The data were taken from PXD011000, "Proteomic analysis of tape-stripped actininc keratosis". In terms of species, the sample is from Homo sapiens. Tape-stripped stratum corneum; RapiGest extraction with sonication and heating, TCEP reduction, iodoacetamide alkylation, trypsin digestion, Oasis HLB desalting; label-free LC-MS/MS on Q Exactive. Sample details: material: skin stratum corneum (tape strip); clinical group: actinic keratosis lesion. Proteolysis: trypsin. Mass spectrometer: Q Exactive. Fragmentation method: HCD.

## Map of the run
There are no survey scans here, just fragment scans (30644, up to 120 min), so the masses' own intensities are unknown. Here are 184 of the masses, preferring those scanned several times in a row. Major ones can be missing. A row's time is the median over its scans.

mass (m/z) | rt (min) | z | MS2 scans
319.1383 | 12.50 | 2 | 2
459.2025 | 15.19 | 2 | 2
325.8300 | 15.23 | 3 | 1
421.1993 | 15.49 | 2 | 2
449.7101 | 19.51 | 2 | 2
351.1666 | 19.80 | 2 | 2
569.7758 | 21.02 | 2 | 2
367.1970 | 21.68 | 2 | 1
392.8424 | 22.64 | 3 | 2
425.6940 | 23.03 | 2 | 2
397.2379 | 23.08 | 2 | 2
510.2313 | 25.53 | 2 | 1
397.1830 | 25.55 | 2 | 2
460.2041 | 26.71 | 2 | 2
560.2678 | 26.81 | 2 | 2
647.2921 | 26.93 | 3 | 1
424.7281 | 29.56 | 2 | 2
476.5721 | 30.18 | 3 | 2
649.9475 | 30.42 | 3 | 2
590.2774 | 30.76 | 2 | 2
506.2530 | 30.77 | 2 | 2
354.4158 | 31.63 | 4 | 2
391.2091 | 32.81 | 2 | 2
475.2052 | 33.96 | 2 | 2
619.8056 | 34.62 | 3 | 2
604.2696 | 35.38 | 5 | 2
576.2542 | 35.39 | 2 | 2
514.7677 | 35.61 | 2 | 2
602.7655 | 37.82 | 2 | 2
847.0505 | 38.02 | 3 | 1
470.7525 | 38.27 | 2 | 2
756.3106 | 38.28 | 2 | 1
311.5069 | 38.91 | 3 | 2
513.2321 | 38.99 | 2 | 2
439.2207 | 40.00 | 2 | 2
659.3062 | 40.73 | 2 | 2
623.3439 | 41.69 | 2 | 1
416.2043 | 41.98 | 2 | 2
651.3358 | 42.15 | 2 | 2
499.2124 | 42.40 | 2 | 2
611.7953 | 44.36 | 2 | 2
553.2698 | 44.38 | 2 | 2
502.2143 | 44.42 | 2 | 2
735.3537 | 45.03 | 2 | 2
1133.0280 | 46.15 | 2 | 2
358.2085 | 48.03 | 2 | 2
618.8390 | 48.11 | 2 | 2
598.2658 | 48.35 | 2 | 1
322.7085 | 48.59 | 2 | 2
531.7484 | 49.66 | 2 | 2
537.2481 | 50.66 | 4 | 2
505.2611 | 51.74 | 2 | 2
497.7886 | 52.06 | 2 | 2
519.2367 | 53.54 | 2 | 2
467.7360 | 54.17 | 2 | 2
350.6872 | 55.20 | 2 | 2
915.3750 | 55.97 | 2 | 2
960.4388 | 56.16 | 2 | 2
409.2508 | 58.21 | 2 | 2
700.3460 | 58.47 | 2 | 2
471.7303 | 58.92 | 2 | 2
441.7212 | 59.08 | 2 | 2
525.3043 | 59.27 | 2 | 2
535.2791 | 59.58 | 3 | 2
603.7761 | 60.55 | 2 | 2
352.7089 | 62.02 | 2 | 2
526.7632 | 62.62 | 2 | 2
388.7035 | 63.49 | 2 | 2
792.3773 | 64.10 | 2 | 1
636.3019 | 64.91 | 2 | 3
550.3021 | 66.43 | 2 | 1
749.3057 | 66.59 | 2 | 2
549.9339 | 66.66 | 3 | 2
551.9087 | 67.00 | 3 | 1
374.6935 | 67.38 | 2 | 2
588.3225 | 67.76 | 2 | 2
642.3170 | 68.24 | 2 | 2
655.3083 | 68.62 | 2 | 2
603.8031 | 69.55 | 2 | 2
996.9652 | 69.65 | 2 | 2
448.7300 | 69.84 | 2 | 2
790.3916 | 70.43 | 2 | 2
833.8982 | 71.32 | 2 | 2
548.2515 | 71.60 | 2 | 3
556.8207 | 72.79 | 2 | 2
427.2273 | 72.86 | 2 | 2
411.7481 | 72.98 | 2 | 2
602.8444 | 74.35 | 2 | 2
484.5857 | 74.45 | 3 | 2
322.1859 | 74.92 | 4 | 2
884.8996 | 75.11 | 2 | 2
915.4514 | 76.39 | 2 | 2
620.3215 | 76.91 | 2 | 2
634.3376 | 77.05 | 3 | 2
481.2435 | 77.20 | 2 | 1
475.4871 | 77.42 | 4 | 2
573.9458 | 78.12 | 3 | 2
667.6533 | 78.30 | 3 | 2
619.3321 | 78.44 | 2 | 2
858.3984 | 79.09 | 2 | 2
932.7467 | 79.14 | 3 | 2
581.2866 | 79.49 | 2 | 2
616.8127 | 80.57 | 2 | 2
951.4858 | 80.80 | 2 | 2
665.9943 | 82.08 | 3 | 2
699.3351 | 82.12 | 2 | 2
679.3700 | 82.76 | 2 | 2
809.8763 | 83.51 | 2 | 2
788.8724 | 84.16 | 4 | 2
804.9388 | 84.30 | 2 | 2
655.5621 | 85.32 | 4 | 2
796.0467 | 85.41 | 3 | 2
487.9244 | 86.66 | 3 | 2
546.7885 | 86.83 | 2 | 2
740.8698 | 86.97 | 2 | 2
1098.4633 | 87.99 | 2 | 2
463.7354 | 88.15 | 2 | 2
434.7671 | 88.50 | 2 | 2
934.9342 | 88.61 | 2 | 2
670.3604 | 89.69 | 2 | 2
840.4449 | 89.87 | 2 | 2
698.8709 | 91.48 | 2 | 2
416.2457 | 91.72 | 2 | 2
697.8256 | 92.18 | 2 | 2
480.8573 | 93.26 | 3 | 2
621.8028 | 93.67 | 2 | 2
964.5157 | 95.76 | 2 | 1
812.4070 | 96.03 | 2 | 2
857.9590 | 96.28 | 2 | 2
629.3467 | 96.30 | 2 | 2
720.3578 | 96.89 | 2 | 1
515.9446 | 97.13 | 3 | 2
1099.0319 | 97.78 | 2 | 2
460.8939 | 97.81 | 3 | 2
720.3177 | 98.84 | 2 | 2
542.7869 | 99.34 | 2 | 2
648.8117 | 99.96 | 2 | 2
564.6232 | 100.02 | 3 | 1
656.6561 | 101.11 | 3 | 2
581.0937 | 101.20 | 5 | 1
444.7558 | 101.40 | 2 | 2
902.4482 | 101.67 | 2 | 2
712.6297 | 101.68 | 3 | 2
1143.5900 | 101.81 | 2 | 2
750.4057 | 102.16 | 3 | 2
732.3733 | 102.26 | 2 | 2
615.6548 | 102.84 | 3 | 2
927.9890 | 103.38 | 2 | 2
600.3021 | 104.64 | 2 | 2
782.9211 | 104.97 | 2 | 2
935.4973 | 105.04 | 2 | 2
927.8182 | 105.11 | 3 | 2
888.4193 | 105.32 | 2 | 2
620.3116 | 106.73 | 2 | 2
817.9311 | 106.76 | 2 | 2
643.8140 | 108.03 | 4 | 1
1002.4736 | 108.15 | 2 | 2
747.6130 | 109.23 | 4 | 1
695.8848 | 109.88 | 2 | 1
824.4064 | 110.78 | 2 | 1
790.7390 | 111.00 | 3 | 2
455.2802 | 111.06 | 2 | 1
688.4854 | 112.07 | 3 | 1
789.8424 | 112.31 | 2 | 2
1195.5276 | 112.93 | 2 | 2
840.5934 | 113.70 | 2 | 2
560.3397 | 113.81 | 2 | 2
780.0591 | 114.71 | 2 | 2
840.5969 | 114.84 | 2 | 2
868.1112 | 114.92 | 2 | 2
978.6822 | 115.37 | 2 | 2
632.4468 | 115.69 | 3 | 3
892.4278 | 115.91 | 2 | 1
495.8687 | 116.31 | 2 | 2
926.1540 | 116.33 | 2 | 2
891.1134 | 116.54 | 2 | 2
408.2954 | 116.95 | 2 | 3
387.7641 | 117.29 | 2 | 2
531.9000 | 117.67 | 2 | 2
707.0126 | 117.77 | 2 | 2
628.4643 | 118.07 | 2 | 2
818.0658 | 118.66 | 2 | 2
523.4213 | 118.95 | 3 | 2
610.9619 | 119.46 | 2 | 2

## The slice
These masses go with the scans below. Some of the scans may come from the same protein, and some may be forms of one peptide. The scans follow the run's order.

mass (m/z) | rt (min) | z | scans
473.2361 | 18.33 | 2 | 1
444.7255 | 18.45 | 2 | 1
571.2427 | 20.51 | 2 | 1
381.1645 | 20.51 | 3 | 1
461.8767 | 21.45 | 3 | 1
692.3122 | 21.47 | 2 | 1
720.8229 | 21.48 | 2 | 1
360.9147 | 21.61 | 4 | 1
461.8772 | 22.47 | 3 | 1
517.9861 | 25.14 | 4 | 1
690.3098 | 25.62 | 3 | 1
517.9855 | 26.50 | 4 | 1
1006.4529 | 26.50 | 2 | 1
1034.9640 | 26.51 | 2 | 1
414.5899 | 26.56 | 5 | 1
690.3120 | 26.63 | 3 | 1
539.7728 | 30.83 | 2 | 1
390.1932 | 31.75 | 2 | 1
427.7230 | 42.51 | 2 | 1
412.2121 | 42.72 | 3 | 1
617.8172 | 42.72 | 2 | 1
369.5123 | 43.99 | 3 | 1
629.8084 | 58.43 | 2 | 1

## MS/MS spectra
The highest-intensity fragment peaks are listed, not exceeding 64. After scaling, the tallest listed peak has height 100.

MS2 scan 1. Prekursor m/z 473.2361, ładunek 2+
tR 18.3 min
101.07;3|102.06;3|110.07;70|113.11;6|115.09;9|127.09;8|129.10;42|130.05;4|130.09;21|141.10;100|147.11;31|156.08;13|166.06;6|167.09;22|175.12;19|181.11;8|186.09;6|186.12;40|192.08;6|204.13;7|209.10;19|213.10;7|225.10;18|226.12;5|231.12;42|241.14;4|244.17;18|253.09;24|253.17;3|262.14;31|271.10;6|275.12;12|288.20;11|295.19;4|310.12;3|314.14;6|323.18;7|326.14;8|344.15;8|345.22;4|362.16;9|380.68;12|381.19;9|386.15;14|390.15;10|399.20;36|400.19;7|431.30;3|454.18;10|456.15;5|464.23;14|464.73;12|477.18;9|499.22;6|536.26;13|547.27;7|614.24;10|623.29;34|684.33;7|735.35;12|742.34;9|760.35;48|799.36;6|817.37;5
Proposed peptide: (+57.02)-KHSHHDK
Match confidence: 85%
Alternatives: something else (15%)
Source protein: Filaggrin (FLG, P20930)
Fragment assignments: H immonium at 110.07 | y1-H2O+ at 129.10 | y1-NH3+ at 130.09 | y1+ at 147.11 | b1+ at 186.12 | int HS at 225.10 | int HD at 253.09 | y2+ at 262.14 | int HH at 275.12 | a2+ at 295.19 | b2+ at 323.18 | int HSH-H2O at 344.15 | int HSH at 362.16 | y6++ at 380.68 | y3-H2O+ at 381.19 | int HHD at 390.15 | y3+ at 399.20 | prec-H2O++ at 464.23 | prec-NH3++ at 464.73 | int SHHD at 477.18 | int HSHH at 499.22 | y4+ at 536.26 | b4+ at 547.27 | y5+ at 623.29 | b5+ at 684.33 | y6-H2O+ at 742.34 | y6+ at 760.35 | b6+ at 799.36

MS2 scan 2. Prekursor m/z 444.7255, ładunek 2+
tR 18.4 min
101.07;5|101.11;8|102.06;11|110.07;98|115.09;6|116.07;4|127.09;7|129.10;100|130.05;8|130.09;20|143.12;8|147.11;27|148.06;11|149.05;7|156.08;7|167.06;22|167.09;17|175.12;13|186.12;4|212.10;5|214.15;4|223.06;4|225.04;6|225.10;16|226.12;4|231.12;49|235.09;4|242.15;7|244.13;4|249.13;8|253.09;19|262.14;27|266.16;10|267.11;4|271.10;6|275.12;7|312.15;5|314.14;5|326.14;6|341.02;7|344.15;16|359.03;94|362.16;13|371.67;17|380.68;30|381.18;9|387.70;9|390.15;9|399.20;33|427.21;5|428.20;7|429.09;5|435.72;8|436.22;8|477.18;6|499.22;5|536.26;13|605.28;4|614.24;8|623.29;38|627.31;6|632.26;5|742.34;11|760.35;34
Compared with scan 1, the neutral mass is about 57.02 Da lighter. Shared peaks include that scan's y1+, y2+, y3+, y4+, y5+, y6+ and y6++. Moved by the same mass: that scan's b2+ to 266.16, b5+ to 627.31, b6+ to 742.34.
Proposed peptide: KHSHHDK
Match confidence: 99%
Source protein: Filaggrin (FLG, P20930)
Fragment assignments: a1+ at 101.11 | H immonium at 110.07 | y1-H2O+ at 129.10 | y1-NH3+ at 130.09 | y1+ at 147.11 | int HS at 225.10 | y2-H2O+ at 244.13 | b2-NH3+ at 249.13 | int HD at 253.09 | y2+ at 262.14 | b2+ at 266.16 | int HH at 275.12 | int HSH-H2O at 344.15 | int HSH at 362.16 | b6++ at 371.67 | y6++ at 380.68 | y3-H2O+ at 381.18 | int HHD at 390.15 | y3+ at 399.20 | prec-H2O++ at 435.72 | prec-NH3++ at 436.22 | int SHHD at 477.18 | int HSHH at 499.22 | y4+ at 536.26 | y5-H2O+ at 605.28 | y5+ at 623.29 | b5+ at 627.31 | b6+ at 742.34 | y6+ at 760.35

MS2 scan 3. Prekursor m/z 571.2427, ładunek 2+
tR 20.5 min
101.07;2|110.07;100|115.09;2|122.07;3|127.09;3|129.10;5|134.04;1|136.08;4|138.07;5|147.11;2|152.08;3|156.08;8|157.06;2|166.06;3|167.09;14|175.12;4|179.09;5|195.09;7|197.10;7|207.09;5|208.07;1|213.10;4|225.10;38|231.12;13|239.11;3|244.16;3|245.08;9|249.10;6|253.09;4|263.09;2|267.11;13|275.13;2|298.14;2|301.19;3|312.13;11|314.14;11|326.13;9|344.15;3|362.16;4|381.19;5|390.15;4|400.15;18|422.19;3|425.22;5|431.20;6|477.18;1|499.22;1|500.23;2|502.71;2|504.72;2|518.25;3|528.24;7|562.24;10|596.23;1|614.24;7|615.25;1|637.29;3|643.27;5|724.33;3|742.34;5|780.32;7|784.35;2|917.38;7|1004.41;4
Proposed peptide: HSHHDKHED
Match confidence: 99%
Source protein: Filaggrin (FLG, P20930)
Fragment assignments: H immonium at 110.07 | y1+ at 134.04 | a2+ at 197.10 | b2-H2O+ at 207.09 | b2+ at 225.10 | int HE-CO at 239.11 | y2-H2O+ at 245.08 | int HE-H2O at 249.10 | int HD at 253.09 | y2+ at 263.09 | int HE at 267.11 | int HH at 275.13 | b3-H2O+ at 344.15 | b3+ at 362.16 | int HDK at 381.19 | int HHD at 390.15 | y3+ at 400.15 | b7-H2O++ at 431.20 | int SHHD at 477.18 | b4+ at 499.22 | y8++ at 502.71 | b8++ at 504.72 | int HHDK at 518.25 | y4+ at 528.24 | prec-H2O++ at 562.24 | b5-H2O+ at 596.23 | b5+ at 614.24 | y5+ at 643.27 | b6-H2O+ at 724.33 | b6+ at 742.34 | y6+ at 780.32 | y7+ at 917.38

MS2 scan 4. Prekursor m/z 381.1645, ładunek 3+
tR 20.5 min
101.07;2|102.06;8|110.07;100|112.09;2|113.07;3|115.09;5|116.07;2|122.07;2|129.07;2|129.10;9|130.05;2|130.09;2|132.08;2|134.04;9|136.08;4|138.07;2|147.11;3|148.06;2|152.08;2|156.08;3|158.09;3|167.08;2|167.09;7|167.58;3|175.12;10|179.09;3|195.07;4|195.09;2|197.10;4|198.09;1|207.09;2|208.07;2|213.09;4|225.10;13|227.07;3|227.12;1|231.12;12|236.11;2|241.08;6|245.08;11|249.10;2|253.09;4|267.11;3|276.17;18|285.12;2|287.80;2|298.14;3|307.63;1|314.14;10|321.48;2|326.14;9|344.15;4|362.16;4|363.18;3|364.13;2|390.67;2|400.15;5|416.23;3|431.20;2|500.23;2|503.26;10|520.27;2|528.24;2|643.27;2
Same neutral mass as scan 3, in a different charge state and at about the same time. The peaks in common include that scan's b2+, b3+, y1+, y3+, y4+ and y5+.
Proposed peptide: HSHHDKHED
Match confidence: 99%
Source protein: Filaggrin (FLG, P20930)
Fragment assignments: E immonium at 102.06 | H immonium at 110.07 | y1+ at 134.04 | a2+ at 197.10 | b2-H2O+ at 207.09 | b2+ at 225.10 | y2-H2O+ at 245.08 | int HE-H2O at 249.10 | int HD at 253.09 | int HE at 267.11 | b5++ at 307.63 | b3-H2O+ at 344.15 | b3+ at 362.16 | y6++ at 390.67 | y3+ at 400.15 | b7-H2O++ at 431.20 | y4+ at 528.24 | y5+ at 643.27

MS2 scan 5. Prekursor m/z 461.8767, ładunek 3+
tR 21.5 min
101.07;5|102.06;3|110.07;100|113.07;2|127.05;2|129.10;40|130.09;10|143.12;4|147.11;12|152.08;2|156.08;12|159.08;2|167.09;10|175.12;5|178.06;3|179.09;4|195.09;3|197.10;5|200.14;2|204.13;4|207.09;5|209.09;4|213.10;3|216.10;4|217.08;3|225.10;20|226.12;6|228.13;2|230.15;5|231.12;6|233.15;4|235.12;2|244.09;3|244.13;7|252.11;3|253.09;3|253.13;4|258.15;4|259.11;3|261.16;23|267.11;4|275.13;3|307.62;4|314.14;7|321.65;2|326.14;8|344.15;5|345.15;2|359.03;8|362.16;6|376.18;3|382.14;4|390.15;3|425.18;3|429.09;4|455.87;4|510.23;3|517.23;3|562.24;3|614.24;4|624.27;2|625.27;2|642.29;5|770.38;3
Compared with scan 4, this peptide measures about 242.14 Da heavier. Shared peaks include scan 4's b2+, b3+ and b5++. Shifted by that mass: that scan's y1+ to 376.18 (y3+ here), y3+ to 642.29 (y5+ here), y4+ to 770.38 (y6+ here).
Proposed peptide: HSHHDKHEDNK
Match confidence: 99%
Source protein: Filaggrin (FLG, P20930)
Fragment assignments: E immonium at 102.06 | H immonium at 110.07 | y1-H2O+ at 129.10 | y1-NH3+ at 130.09 | y1+ at 147.11 | a2+ at 197.10 | b2-H2O+ at 207.09 | b2+ at 225.10 | y2-NH3+ at 244.13 | int HD at 253.09 | y2+ at 261.16 | int HE at 267.11 | int HH at 275.13 | b5++ at 307.62 | y5++ at 321.65 | b3-H2O+ at 344.15 | b3+ at 362.16 | y3+ at 376.18 | int HED at 382.14 | int HHD at 390.15 | prec-H2O+++ at 455.87 | int DKHE at 510.23 | b9++ at 562.24 | b5+ at 614.24 | y5-H2O+ at 624.27 | y5+ at 642.29 | y6+ at 770.38

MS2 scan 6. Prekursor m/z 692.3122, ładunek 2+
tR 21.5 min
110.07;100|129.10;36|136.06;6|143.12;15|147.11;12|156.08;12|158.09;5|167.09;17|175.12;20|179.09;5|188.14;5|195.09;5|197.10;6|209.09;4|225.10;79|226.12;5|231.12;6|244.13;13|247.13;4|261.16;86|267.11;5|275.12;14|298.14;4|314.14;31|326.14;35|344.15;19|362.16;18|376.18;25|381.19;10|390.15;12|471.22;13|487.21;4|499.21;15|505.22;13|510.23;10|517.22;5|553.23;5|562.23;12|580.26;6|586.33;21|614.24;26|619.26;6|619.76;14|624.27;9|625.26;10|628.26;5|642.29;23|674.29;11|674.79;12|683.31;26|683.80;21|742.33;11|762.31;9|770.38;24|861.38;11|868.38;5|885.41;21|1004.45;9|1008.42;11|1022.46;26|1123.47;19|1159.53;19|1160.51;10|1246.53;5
The same neutral mass as scan 5, at another charge and at about the same time. Shared peaks include scan 5's b3+, b5+, b9++, y1+, y2+, y3+, y5+ and y6+.
Proposed peptide: HSHHDKHEDNK
Match confidence: 99%
Source protein: Filaggrin (FLG, P20930)
Fragment assignments: H immonium at 110.07 | y1-H2O+ at 129.10 | y1+ at 147.11 | a2+ at 197.10 | b2+ at 225.10 | y2-NH3+ at 244.13 | int HH-CO at 247.13 | y2+ at 261.16 | int HE at 267.11 | int HH at 275.12 | b3-H2O+ at 344.15 | b3+ at 362.16 | y3+ at 376.18 | int HDK at 381.19 | int HHD at 390.15 | a4+ at 471.22 | y4-H2O+ at 487.21 | b4+ at 499.21 | y4+ at 505.22 | int DKHE at 510.23 | b9-H2O++ at 553.23 | b9++ at 562.23 | y9++ at 580.26 | b5+ at 614.24 | b10++ at 619.26 | y5-H2O+ at 624.27 | y5-NH3+ at 625.26 | y5+ at 642.29 | prec-H2O++ at 683.31 | prec-NH3++ at 683.80 | b6+ at 742.33 | y6+ at 770.38 | b7-H2O+ at 861.38 | y7-NH3+ at 868.38 | y7+ at 885.41 | y8-H2O+ at 1004.45 | b8+ at 1008.42 | y8+ at 1022.46 | b9+ at 1123.47 | y9+ at 1159.53 | y10+ at 1246.53

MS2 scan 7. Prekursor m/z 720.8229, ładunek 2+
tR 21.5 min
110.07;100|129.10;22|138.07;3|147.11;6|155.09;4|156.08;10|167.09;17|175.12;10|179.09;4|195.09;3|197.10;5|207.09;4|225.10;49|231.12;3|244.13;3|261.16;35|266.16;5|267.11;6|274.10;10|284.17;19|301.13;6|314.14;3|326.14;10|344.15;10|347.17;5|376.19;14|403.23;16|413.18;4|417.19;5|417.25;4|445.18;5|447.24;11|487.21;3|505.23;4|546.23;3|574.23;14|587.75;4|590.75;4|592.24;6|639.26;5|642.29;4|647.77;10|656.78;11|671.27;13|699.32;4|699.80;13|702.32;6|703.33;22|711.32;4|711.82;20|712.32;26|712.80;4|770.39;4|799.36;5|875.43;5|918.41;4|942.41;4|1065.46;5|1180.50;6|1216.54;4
Relative to scan 6, the neutral mass is about 57.02 Da heavier. Shared peaks include that scan's b2+, y1+, y2+, y3+, y4+, y5+ and y6+. Shifted by that mass, divided by the ion's charge: that scan's b5+ to 671.27, b6+ to 799.36, b8+ to 1065.46, b9+ to 1180.50, b9++ to 590.75.
Proposed peptide: HSHH(+57.02)DKHEDNK
Match confidence: 60%
Alternatives: HSH(+57.02)HDKHEDNK (5%); HSHHD(+57.02)KHEDNK (5%); something else (30%)
Localization is not certain.
Source protein: Filaggrin (FLG, P20930), if the peptide is right
Fragment assignments, taking the likeliest candidate: H immonium at 110.07 | y1-H2O+ at 129.10 | y1+ at 147.11 | a2+ at 197.10 | b2-H2O+ at 207.09 | b2+ at 225.10 | y2-NH3+ at 244.13 | y2+ at 261.16 | int KH at 266.16 | int HE at 267.11 | b3-H2O+ at 344.15 | y3+ at 376.19 | y4-H2O+ at 487.21 | y4+ at 505.23 | b9++ at 590.75 | b10-NH3++ at 639.26 | y5+ at 642.29 | b10++ at 647.77 | b5+ at 671.27 | prec-H2O++ at 711.82 | prec-NH3++ at 712.32 | y6+ at 770.39 | b6+ at 799.36 | b7-H2O+ at 918.41 | b8+ at 1065.46 | b9+ at 1180.50 | y9+ at 1216.54

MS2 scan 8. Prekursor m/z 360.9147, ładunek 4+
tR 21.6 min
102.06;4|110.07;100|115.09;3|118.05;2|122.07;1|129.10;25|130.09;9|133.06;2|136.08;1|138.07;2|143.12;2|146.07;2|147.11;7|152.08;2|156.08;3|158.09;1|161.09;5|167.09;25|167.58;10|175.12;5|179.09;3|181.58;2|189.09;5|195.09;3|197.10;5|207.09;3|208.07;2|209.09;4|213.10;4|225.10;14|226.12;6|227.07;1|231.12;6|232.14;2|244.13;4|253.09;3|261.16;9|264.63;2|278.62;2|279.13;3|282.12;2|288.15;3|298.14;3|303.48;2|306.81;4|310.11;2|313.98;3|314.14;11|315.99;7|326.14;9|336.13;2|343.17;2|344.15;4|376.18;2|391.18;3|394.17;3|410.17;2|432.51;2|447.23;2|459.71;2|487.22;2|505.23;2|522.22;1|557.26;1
Proposed peptide: HSHH(+57.02)DKHEDNK
Match confidence: 45%
Alternatives: HSHHDKH(+57.02)EDNK (10%); (+57.02)-HSHHDKHEDNK (10%); something else (35%)
Localization is not certain.
Source protein: Filaggrin (FLG, P20930), if the peptide is right
Fragment assignments, taking the likeliest candidate: E immonium at 102.06 | H immonium at 110.07 | y1-H2O+ at 129.10 | y1-NH3+ at 130.09 | y1+ at 147.11 | b3++ at 181.58 | a2+ at 197.10 | b2-H2O+ at 207.09 | b2+ at 225.10 | y2-NH3+ at 244.13 | y2+ at 261.16 | b4++ at 278.62 | int H(+57.02)D-CO at 282.12 | int H(+57.02)D at 310.11 | b5++ at 336.13 | b3-H2O+ at 344.15 | y3+ at 376.18 | b6-H2O++ at 391.18 | b9+++ at 394.17 | b7-H2O++ at 459.71 | y4-H2O+ at 487.22 | y4+ at 505.23

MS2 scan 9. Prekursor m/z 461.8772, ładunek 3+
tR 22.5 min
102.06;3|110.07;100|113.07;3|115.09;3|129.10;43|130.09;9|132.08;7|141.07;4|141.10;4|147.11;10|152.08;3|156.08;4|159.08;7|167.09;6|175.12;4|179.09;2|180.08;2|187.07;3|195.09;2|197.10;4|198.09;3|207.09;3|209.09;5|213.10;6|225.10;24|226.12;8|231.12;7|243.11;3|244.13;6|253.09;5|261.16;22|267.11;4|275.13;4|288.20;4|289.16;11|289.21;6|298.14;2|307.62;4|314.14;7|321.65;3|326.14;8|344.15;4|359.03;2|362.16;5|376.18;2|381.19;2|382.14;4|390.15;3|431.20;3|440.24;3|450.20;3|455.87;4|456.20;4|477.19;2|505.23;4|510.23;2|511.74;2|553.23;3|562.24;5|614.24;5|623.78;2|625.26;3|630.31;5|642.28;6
The same neutral mass as scan 6, in a different charge state. Recurring here: scan 6's b3+, b5+, b9++, y1+, y2+, y3+, y4+ and y5+.
Proposed peptide: HSHHDKHEDNK
Match confidence: 99%
Source protein: Filaggrin (FLG, P20930)
Fragment assignments: E immonium at 102.06 | H immonium at 110.07 | y1-H2O+ at 129.10 | y1-NH3+ at 130.09 | y1+ at 147.11 | a2+ at 197.10 | b2-H2O+ at 207.09 | b2+ at 225.10 | y2-NH3+ at 244.13 | int HD at 253.09 | y2+ at 261.16 | int HE at 267.11 | int HH at 275.13 | b5++ at 307.62 | y5++ at 321.65 | b3-H2O+ at 344.15 | b3+ at 362.16 | y3+ at 376.18 | int HDK at 381.19 | int HED at 382.14 | int HHD at 390.15 | b7-H2O++ at 431.20 | prec-H2O+++ at 455.87 | prec-NH3+++ at 456.20 | int SHHD at 477.19 | y4+ at 505.23 | int DKHE at 510.23 | y8++ at 511.74 | b9-H2O++ at 553.23 | b9++ at 562.24 | b5+ at 614.24 | y10++ at 623.78 | y5-NH3+ at 625.26 | y5+ at 642.28

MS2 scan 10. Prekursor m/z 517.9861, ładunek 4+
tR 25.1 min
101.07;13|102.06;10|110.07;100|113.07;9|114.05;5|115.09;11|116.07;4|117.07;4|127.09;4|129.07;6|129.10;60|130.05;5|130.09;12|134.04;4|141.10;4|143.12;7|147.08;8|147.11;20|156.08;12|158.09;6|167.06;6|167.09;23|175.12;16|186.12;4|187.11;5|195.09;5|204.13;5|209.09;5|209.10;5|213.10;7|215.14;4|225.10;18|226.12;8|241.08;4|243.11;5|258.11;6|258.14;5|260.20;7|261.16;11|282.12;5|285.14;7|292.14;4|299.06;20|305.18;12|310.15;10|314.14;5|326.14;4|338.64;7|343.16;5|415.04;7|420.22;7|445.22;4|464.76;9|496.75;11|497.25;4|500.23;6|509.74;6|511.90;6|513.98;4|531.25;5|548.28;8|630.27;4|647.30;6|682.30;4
Proposed peptide: not identified

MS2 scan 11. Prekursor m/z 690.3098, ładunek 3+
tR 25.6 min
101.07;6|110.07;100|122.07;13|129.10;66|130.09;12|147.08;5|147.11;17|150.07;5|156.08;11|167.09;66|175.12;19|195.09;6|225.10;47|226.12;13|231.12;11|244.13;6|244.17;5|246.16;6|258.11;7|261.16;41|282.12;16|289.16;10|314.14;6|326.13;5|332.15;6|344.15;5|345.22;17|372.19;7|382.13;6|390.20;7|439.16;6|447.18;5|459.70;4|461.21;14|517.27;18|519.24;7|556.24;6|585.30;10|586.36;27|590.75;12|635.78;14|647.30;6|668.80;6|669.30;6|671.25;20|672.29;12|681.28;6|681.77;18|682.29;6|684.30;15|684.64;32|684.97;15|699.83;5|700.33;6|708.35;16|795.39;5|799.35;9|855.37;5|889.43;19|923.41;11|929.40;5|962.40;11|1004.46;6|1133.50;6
Proposed peptide: (+57.02)-HSHHDKHEDNKQEENK
Match confidence: 60%
Alternatives: H(+57.02)SHHDKHEDNKQEENK (20%); HSHH(+57.02)DKHEDNKQEENK (10%); something else (10%)
Localization is not certain.
Source protein: Filaggrin (FLG, P20930)
Fragment assignments, taking the likeliest candidate: Q immonium at 101.07 | H immonium at 110.07 | y1-H2O+ at 129.10 | y1-NH3+ at 130.09 | y1+ at 147.11 | a1+ at 167.09 | b1+ at 195.09 | int SH at 225.10 | y2-NH3+ at 244.13 | int QE at 258.11 | y2+ at 261.16 | b2+ at 282.12 | y3-H2O+ at 372.19 | int HED at 382.13 | y3+ at 390.20 | b7-H2O++ at 459.70 | y4+ at 519.24 | b4+ at 556.24 | b9++ at 590.75 | y10++ at 635.78 | y5+ at 647.30 | prec-H2O+++ at 684.30 | prec-NH3+++ at 684.64 | y11++ at 699.83 | y11++ isotope at 700.33 | b6+ at 799.35 | y7+ at 889.43 | y15-NH3++ at 929.40 | y8+ at 1004.46 | y9+ at 1133.50

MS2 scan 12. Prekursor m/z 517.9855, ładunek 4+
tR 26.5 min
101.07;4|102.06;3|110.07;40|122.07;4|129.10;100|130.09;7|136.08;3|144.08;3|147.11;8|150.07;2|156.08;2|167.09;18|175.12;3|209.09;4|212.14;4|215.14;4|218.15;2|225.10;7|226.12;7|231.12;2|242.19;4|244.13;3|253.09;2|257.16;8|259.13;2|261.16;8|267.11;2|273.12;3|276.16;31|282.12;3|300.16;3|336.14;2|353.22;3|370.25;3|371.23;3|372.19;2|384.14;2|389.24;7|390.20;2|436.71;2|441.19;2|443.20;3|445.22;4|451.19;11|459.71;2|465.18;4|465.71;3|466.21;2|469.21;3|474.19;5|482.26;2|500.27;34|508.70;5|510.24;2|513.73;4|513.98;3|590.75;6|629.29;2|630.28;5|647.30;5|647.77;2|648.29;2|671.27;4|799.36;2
Proposed peptide: (+57.02)-HSHHDKHEDNKQEENK
Match confidence: 35%
Alternatives: H(+57.02)SHHDKHEDNKQEENK (10%); HSHH(+57.02)DKHEDNKQEENK (10%); HSH(+57.02)HDKHEDNKQEENK (10%); something else (35%)
Localization is not certain.
Source protein: Filaggrin (FLG, P20930), if the peptide is right
Fragment assignments, taking the likeliest candidate: Q immonium at 101.07 | E immonium at 102.06 | H immonium at 110.07 | y1-H2O+ at 129.10 | y1-NH3+ at 130.09 | y1+ at 147.11 | a1+ at 167.09 | y2-NH3+ at 244.13 | y2+ at 261.16 | b2+ at 282.12 | b5++ at 336.14 | y3-H2O+ at 372.19 | y3+ at 390.20 | y7-NH3++ at 436.71 | y7++ at 445.22 | b7-H2O++ at 459.71 | prec-NH3++++ at 513.73 | prec-NH3++++ isotope at 513.98 | b9++ at 590.75 | y5-H2O+ at 629.29 | y5+ at 647.30 | b10++ at 647.77 | b5+ at 671.27 | b6+ at 799.36

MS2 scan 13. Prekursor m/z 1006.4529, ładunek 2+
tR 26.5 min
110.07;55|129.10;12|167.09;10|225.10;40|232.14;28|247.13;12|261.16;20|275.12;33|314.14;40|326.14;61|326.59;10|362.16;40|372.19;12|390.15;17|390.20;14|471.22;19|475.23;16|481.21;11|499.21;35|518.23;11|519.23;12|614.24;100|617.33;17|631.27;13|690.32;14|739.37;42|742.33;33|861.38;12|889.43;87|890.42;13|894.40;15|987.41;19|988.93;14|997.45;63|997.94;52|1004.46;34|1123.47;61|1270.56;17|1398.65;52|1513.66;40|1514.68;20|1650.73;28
Relative to scan 6, this peptide measures about 628.28 Da heavier. Shared peaks include that scan's b2+, b3+, b4+, b5+, b6+, b9+ and y2+. Shifted by that mass: that scan's y3+ to 1004.46 (y8+ here), y5+ to 1270.56 (y10+ here), y6+ to 1398.65 (y11+ here), y7+ to 1513.66 (y12+ here), y8+ to 1650.73 (y13+ here).
Proposed peptide: HSHHDKHEDNKQEENK
Match confidence: 99%
Source protein: Filaggrin (FLG, P20930)
Fragment assignments: H immonium at 110.07 | y1-H2O+ at 129.10 | b2+ at 225.10 | int HH-CO at 247.13 | y2+ at 261.16 | int HH at 275.12 | b3+ at 362.16 | y3-H2O+ at 372.19 | int HHD at 390.15 | y3+ at 390.20 | a4+ at 471.22 | b4-H2O+ at 481.21 | b4+ at 499.21 | y4+ at 519.23 | b5+ at 614.24 | b6+ at 742.33 | b7-H2O+ at 861.38 | y7+ at 889.43 | y14++ at 894.40 | prec-H2O++ at 997.45 | prec-NH3++ at 997.94 | y8+ at 1004.46 | b9+ at 1123.47 | y10+ at 1270.56 | y11+ at 1398.65 | y12+ at 1513.66 | y13+ at 1650.73

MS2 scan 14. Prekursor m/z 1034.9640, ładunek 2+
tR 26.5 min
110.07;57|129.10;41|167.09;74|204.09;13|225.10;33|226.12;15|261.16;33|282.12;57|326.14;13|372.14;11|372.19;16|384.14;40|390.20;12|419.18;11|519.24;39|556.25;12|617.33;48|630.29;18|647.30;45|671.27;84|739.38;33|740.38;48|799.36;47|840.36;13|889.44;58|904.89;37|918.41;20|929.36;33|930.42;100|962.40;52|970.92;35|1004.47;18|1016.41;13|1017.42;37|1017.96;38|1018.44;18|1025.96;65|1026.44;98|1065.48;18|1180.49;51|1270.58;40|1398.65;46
Proposed peptide: HSH(+57.02)HDKHEDNKQEENK
Match confidence: 35%
Alternatives: H(+57.02)SHHDKHEDNKQEENK (20%); (+57.02)-HSHHDKHEDNKQEENK (15%); something else (30%)
Localization is not certain.
Source protein: Filaggrin (FLG, P20930), if the peptide is right
Fragment assignments, taking the likeliest candidate: H immonium at 110.07 | y1-H2O+ at 129.10 | b2+ at 225.10 | y2+ at 261.16 | int SH(+57.02) at 282.12 | y3-H2O+ at 372.19 | y3+ at 390.20 | b3+ at 419.18 | y4+ at 519.24 | b4+ at 556.25 | y5+ at 647.30 | b5+ at 671.27 | b6+ at 799.36 | b13++ at 840.36 | y7+ at 889.44 | b14++ at 904.89 | b7-H2O+ at 918.41 | y8+ at 1004.47 | prec-H2O++ at 1025.96 | prec-NH3++ at 1026.44 | b8+ at 1065.48 | b9+ at 1180.49 | y10+ at 1270.58 | y11+ at 1398.65

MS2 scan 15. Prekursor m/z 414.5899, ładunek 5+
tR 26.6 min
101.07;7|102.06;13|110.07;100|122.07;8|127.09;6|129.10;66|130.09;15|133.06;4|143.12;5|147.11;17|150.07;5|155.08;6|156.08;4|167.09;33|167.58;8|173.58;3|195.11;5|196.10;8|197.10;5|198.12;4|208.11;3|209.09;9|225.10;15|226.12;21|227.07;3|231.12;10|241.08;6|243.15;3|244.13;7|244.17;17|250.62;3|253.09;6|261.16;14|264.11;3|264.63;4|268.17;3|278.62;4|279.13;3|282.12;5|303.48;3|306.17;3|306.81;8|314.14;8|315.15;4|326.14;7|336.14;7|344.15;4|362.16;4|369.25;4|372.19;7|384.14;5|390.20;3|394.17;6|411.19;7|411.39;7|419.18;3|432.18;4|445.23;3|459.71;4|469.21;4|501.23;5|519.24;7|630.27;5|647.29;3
Against scan 13, the neutral mass is about 57.02 Da heavier. The peaks in common include scan 13's y2+, y3+ and y4+. Moved by the same mass: scan 13's b2+ to 282.12, b3+ to 419.18.
Proposed peptide: (+57.02)-HSHHDKHEDNKQEENK
Match confidence: 50%
Alternatives: HSHH(+57.02)DKHEDNKQEENK (15%); something else (35%)
Localization is not certain.
Source protein: Filaggrin (FLG, P20930), if the peptide is right
Fragment assignments, taking the likeliest candidate: Q immonium at 101.07 | E immonium at 102.06 | H immonium at 110.07 | y1-H2O+ at 129.10 | y1-NH3+ at 130.09 | y1+ at 147.11 | a1+ at 167.09 | int SH-CO at 197.10 | int SH at 225.10 | y2-H2O+ at 243.15 | y2-NH3+ at 244.13 | int HD at 253.09 | y2+ at 261.16 | b2-H2O+ at 264.11 | b4++ at 278.62 | b2+ at 282.12 | y5-H2O++ at 315.15 | b5++ at 336.14 | int SHH-H2O at 344.15 | int SHH at 362.16 | y3-H2O+ at 372.19 | y3+ at 390.20 | b9+++ at 394.17 | prec-NH3^5 at 411.19 | prec-NH3^5 isotope at 411.39 | b3+ at 419.18 | b10+++ at 432.18 | y7++ at 445.23 | b7-H2O++ at 459.71 | y4-H2O+ at 501.23 | y4+ at 519.24 | y5-NH3+ at 630.27 | y5+ at 647.29

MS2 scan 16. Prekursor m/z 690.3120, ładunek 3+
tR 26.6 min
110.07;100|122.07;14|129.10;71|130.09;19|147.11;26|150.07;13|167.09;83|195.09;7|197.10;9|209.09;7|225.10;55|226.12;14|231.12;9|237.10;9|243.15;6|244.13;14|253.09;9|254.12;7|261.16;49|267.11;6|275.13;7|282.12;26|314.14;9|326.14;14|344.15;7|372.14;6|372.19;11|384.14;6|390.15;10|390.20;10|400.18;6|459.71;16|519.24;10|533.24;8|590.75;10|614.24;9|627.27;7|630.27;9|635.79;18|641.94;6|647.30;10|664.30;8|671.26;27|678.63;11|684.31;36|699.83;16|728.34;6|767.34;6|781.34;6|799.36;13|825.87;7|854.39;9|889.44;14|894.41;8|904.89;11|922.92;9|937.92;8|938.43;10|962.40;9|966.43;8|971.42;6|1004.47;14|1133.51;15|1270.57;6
Proposed peptide: (+57.02)-HSHHDKHEDNKQEENK
Match confidence: 35%
Alternatives: H(+57.02)SHHDKHEDNKQEENK (25%); HSHH(+57.02)DKHEDNKQEENK (20%); something else (20%)
Localization is not certain.
Source protein: Filaggrin (FLG, P20930)
Fragment assignments, taking the likeliest candidate: H immonium at 110.07 | y1-H2O+ at 129.10 | y1-NH3+ at 130.09 | y1+ at 147.11 | a1+ at 167.09 | b1+ at 195.09 | int SH-CO at 197.10 | int SH at 225.10 | y2-H2O+ at 243.15 | y2-NH3+ at 244.13 | int HD at 253.09 | a2+ at 254.12 | y2+ at 261.16 | int HE at 267.11 | int HH at 275.13 | b2+ at 282.12 | y3-H2O+ at 372.19 | int HHD at 390.15 | y3+ at 390.20 | b6++ at 400.18 | b7-H2O++ at 459.71 | y4+ at 519.24 | b8++ at 533.24 | b9++ at 590.75 | y10-NH3++ at 627.27 | y5-NH3+ at 630.27 | y10++ at 635.79 | y5+ at 647.30 | b5+ at 671.26 | prec-H2O+++ at 684.31 | y11++ at 699.83 | b6-H2O+ at 781.34 | b6+ at 799.36 | y13++ at 825.87 | y7+ at 889.44 | y14++ at 894.41 | b14++ at 904.89 | y15++ at 937.92 | y15++ isotope at 938.43 | y8+ at 1004.47 | y9+ at 1133.51 | y10+ at 1270.57

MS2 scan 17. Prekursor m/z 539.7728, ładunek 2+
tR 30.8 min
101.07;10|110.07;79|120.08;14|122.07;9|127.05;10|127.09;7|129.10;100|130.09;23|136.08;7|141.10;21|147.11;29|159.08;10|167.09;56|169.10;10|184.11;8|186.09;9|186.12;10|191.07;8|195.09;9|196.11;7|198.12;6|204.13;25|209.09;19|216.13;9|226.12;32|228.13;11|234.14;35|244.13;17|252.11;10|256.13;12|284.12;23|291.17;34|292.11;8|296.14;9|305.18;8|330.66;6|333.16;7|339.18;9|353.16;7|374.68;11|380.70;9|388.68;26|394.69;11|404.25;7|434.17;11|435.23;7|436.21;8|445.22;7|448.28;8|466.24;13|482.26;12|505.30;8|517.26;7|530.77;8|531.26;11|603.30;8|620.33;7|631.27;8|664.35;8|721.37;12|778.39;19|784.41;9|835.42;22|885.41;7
Proposed peptide: DKNTD(+57.02)TLSK
Match confidence: 70%
Alternatives: something else (30%)
Source protein: Filaggrin (FLG, P20930), if the peptide is right
Fragment assignments: y1-H2O+ at 129.10 | y1-NH3+ at 130.09 | y1+ at 147.11 | a2+ at 216.13 | b2-H2O+ at 226.12 | y2+ at 234.14 | b2+ at 244.13 | y4+ at 448.28 | y8++ at 482.26 | prec-H2O++ at 530.77 | prec-NH3++ at 531.26 | y5-NH3+ at 603.30 | y5+ at 620.33 | b5+ at 631.27 | y6+ at 721.37 | y7+ at 835.42

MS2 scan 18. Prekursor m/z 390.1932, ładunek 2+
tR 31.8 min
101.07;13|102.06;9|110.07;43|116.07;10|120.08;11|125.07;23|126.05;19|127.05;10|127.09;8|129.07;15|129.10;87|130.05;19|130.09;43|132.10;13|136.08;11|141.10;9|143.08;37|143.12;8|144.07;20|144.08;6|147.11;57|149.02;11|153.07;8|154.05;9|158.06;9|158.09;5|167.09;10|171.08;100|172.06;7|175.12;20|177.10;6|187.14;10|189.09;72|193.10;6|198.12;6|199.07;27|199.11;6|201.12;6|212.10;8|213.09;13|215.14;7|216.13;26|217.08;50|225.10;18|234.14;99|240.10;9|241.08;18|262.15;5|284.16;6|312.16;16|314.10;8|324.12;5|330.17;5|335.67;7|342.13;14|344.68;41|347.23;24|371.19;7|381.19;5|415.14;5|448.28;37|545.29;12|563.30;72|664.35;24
Proposed peptide: N(+0.98)TDTLSK
Match confidence: 99%
Source protein: Filaggrin (FLG, P20930) (or a close relative)
Fragment assignments: y1-H2O+ at 129.10 | y1-NH3+ at 130.09 | y1+ at 147.11 | int TL-CO at 187.14 | a2+ at 189.09 | b2-H2O+ at 199.07 | int LS at 201.12 | int TL at 215.14 | y2-H2O+ at 216.13 | b2+ at 217.08 | y2+ at 234.14 | int DTL-H2O at 312.16 | b3-H2O+ at 314.10 | int DTL at 330.17 | y3+ at 347.23 | prec-H2O++ at 381.19 | b4-H2O+ at 415.14 | y4+ at 448.28 | y5-H2O+ at 545.29 | y5+ at 563.30 | y6+ at 664.35

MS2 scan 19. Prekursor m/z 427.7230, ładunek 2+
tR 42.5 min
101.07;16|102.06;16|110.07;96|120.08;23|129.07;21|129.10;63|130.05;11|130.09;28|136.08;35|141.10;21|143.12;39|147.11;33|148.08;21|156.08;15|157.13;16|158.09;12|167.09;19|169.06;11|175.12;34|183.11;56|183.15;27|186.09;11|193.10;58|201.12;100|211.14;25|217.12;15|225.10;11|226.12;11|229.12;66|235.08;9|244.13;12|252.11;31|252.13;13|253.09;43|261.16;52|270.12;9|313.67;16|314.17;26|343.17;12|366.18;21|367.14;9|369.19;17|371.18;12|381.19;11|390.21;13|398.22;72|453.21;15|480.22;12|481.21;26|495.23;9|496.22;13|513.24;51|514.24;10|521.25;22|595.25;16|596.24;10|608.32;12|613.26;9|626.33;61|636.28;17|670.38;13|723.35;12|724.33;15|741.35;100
Proposed peptide: LDIDHNK
Match confidence: 99%
Source protein: Filaggrin (FLG, P20930)
Fragment assignments: H immonium at 110.07 | y1-H2O+ at 129.10 | y1-NH3+ at 130.09 | y1+ at 147.11 | a2+ at 201.12 | int DH-CO at 225.10 | b2+ at 229.12 | y2-NH3+ at 244.13 | int HN at 252.11 | int DH at 253.09 | y2+ at 261.16 | y5++ at 313.67 | int IDH at 366.18 | int DHN at 367.14 | y6++ at 371.18 | y3-NH3+ at 381.19 | y3+ at 398.22 | int IDHN at 480.22 | int DIDH at 481.21 | y4-H2O+ at 495.23 | y4-NH3+ at 496.22 | y4+ at 513.24 | y5-H2O+ at 608.32 | y5+ at 626.33 | y6-H2O+ at 723.35 | y6-NH3+ at 724.33 | y6+ at 741.35

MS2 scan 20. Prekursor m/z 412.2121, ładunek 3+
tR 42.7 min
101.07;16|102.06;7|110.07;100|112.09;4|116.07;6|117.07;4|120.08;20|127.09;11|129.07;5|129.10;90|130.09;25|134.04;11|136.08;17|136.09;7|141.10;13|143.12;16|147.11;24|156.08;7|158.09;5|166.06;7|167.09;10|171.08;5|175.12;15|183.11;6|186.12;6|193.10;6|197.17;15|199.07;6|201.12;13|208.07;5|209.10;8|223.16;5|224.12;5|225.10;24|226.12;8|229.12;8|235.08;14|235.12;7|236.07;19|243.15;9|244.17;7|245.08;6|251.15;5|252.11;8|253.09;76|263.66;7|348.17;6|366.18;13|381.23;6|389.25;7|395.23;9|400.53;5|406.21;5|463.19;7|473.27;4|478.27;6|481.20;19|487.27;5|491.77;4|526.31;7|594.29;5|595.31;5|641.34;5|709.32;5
Proposed peptide: DHLDIDHNKK
Match confidence: 99%
Source protein: Filaggrin (FLG, P20930)
Fragment assignments: H immonium at 110.07 | y1-H2O+ at 129.10 | y1-NH3+ at 130.09 | y1+ at 147.11 | int LD-CO at 201.12 | int HL-CO at 223.16 | int HN-CO at 224.12 | a2+ at 225.10 | int LD at 229.12 | b2-H2O+ at 235.08 | int NK at 243.15 | int HL at 251.15 | int HN at 252.11 | b2+ at 253.09 | y4++ at 263.66 | b3-H2O+ at 348.17 | b3+ at 366.18 | y3+ at 389.25 | prec-H2O+++ at 406.21 | b4-H2O+ at 463.19 | b4+ at 481.20 | y8++ at 491.77 | y4+ at 526.31 | b5+ at 594.29 | y5+ at 641.34 | b6+ at 709.32

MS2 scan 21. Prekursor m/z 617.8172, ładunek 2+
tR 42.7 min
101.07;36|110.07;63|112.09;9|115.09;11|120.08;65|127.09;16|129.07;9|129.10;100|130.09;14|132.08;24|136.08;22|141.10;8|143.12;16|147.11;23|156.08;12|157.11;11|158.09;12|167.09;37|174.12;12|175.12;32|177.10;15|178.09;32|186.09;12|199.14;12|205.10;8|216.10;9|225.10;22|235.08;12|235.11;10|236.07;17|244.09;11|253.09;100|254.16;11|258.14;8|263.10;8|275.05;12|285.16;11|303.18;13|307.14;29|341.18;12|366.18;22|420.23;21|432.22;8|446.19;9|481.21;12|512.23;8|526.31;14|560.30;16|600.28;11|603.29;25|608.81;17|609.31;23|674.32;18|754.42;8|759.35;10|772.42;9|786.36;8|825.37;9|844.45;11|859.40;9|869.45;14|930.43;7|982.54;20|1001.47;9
The same neutral mass as scan 20, at another charge and at about the same time. Recurring here: scan 20's b2+, b3+, b4+, y1+ and y4+.
Proposed peptide: DHLDIDHNKK
Match confidence: 90%
Source protein: Filaggrin (FLG, P20930)
Fragment assignments: H immonium at 110.07 | y1-H2O+ at 129.10 | y1-NH3+ at 130.09 | y1+ at 147.11 | a2+ at 225.10 | b2-H2O+ at 235.08 | b2+ at 253.09 | b3+ at 366.18 | b4+ at 481.21 | y4+ at 526.31 | y9++ at 560.30 | prec-H2O++ at 608.81 | prec-NH3++ at 609.31 | y6+ at 754.42 | y7+ at 869.45 | y8+ at 982.54

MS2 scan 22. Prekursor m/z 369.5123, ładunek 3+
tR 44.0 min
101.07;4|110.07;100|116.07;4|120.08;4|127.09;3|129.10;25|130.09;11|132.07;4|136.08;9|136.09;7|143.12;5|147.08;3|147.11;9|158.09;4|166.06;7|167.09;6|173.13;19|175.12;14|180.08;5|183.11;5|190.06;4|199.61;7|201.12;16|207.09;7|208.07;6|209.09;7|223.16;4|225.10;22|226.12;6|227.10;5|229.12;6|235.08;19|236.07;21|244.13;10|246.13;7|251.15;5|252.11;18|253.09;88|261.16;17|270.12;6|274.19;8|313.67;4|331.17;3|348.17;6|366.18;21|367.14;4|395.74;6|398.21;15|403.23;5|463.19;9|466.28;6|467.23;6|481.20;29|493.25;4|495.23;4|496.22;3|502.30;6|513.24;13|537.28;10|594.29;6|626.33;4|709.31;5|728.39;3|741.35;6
Compared with scan 20, this peptide measures about 128.10 Da lighter. Shared peaks include that scan's b2+, b3+, b4+, b5+, b6+ and y1+. Moved by the same mass, divided by the ion's charge: that scan's y3+ to 261.16 (y2+ here), y4+ to 398.21 (y3+ here), y4++ to 199.61 (y3++ here), y5+ to 513.24 (y4+ here).
Proposed peptide: DHLDIDHNK
Match confidence: 99%
Source protein: Filaggrin (FLG, P20930)
Fragment assignments: H immonium at 110.07 | y1-H2O+ at 129.10 | y1-NH3+ at 130.09 | y1+ at 147.11 | y3++ at 199.61 | int LD-CO at 201.12 | int HL-CO at 223.16 | a2+ at 225.10 | int LD at 229.12 | b2-H2O+ at 235.08 | y2-NH3+ at 244.13 | int HL at 251.15 | int HN at 252.11 | b2+ at 253.09 | y2+ at 261.16 | y5++ at 313.67 | y8+++ at 331.17 | b3-H2O+ at 348.17 | b3+ at 366.18 | int DHN at 367.14 | y3+ at 398.21 | b4-H2O+ at 463.19 | b4+ at 481.20 | y4-H2O+ at 495.23 | y4-NH3+ at 496.22 | y4+ at 513.24 | b5+ at 594.29 | y5+ at 626.33 | b6+ at 709.31 | y6+ at 741.35

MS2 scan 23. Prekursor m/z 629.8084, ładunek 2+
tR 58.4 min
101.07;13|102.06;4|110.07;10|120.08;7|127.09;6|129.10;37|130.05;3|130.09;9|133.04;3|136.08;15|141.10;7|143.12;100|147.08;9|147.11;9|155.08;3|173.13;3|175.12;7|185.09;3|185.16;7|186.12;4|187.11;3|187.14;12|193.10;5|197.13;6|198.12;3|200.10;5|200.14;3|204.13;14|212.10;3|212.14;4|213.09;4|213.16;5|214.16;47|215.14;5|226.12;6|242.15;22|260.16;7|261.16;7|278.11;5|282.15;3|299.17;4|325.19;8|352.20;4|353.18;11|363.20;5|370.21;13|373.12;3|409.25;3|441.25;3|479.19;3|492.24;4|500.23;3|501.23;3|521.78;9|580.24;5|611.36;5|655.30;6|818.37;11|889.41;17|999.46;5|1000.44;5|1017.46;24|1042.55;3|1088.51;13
Proposed peptide: (+57.02)-LAQAYYESTR
Match confidence: 70%
Alternatives: something else (30%)
Source protein: Filaggrin (FLG, P20930), if the peptide is right
Fragment assignments: Q immonium at 101.07 | E immonium at 102.06 | Y immonium at 136.08 | a1+ at 143.12 | y1+ at 175.12 | int AQ at 200.10 | a2+ at 214.16 | b2+ at 242.15 | b3-H2O+ at 352.20 | b3-NH3+ at 353.18 | y3+ at 363.20 | b3+ at 370.21 | b4+ at 441.25 | y4+ at 492.24 | y8-H2O++ at 500.23 | y5+ at 655.30 | y6+ at 818.37 | y7+ at 889.41 | y8-H2O+ at 999.46 | y8-NH3+ at 1000.44 | y8+ at 1017.46 | y9+ at 1088.51

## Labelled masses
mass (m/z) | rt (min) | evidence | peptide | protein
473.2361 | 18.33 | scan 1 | (+57.02)-KHSHHDK | FLG
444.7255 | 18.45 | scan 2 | KHSHHDK | FLG
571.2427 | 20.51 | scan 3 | HSHHDKHED | FLG
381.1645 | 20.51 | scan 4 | HSHHDKHED | FLG
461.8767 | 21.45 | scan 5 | HSHHDKHEDNK | FLG
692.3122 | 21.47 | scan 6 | HSHHDKHEDNK | FLG
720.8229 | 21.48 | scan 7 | HSHH(+57.02)DKHEDNK (uncertain) | FLG, if the peptide is right
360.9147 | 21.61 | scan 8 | HSHH(+57.02)DKHEDNK (only a guess) | FLG, if the peptide is right
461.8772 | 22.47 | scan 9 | HSHHDKHEDNK | FLG
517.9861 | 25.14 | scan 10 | unknown | -
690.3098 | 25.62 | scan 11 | (+57.02)-HSHHDKHEDNKQEENK (site uncertain) | FLG
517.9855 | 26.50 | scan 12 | (+57.02)-HSHHDKHEDNKQEENK (only a guess) | FLG, if the peptide is right
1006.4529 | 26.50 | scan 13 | HSHHDKHEDNKQEENK | FLG
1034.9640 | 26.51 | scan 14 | HSH(+57.02)HDKHEDNKQEENK (only a guess) | FLG, if the peptide is right
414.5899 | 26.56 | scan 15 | (+57.02)-HSHHDKHEDNKQEENK (uncertain) | FLG, if the peptide is right
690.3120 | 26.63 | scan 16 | (+57.02)-HSHHDKHEDNKQEENK (site uncertain) | FLG
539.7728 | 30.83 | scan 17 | DKNTD(+57.02)TLSK (uncertain) | FLG, if the peptide is right
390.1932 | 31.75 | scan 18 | N(+0.98)TDTLSK | FLG (or a close relative)
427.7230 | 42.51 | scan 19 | LDIDHNK | FLG
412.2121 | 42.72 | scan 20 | DHLDIDHNKK | FLG
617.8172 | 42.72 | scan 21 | DHLDIDHNKK | FLG
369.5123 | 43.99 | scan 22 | DHLDIDHNK | FLG
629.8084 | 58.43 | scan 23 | (+57.02)-LAQAYYESTR (uncertain) | FLG, if the peptide is right

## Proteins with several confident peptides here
- Scans 1, 2, 3, 4, 5, 6, 9, 11, 13, 16, 18, 19, 20, 21 and 22: 8 peptides of Filaggrin (FLG, P20930). These scans cover residues 24-30, 59-68 and 103-119 of its 4061 residues. 1 of the peptides could also come from a close relative. Scans 7, 8, 12, 14, 15, 17 and 23 may belong here too.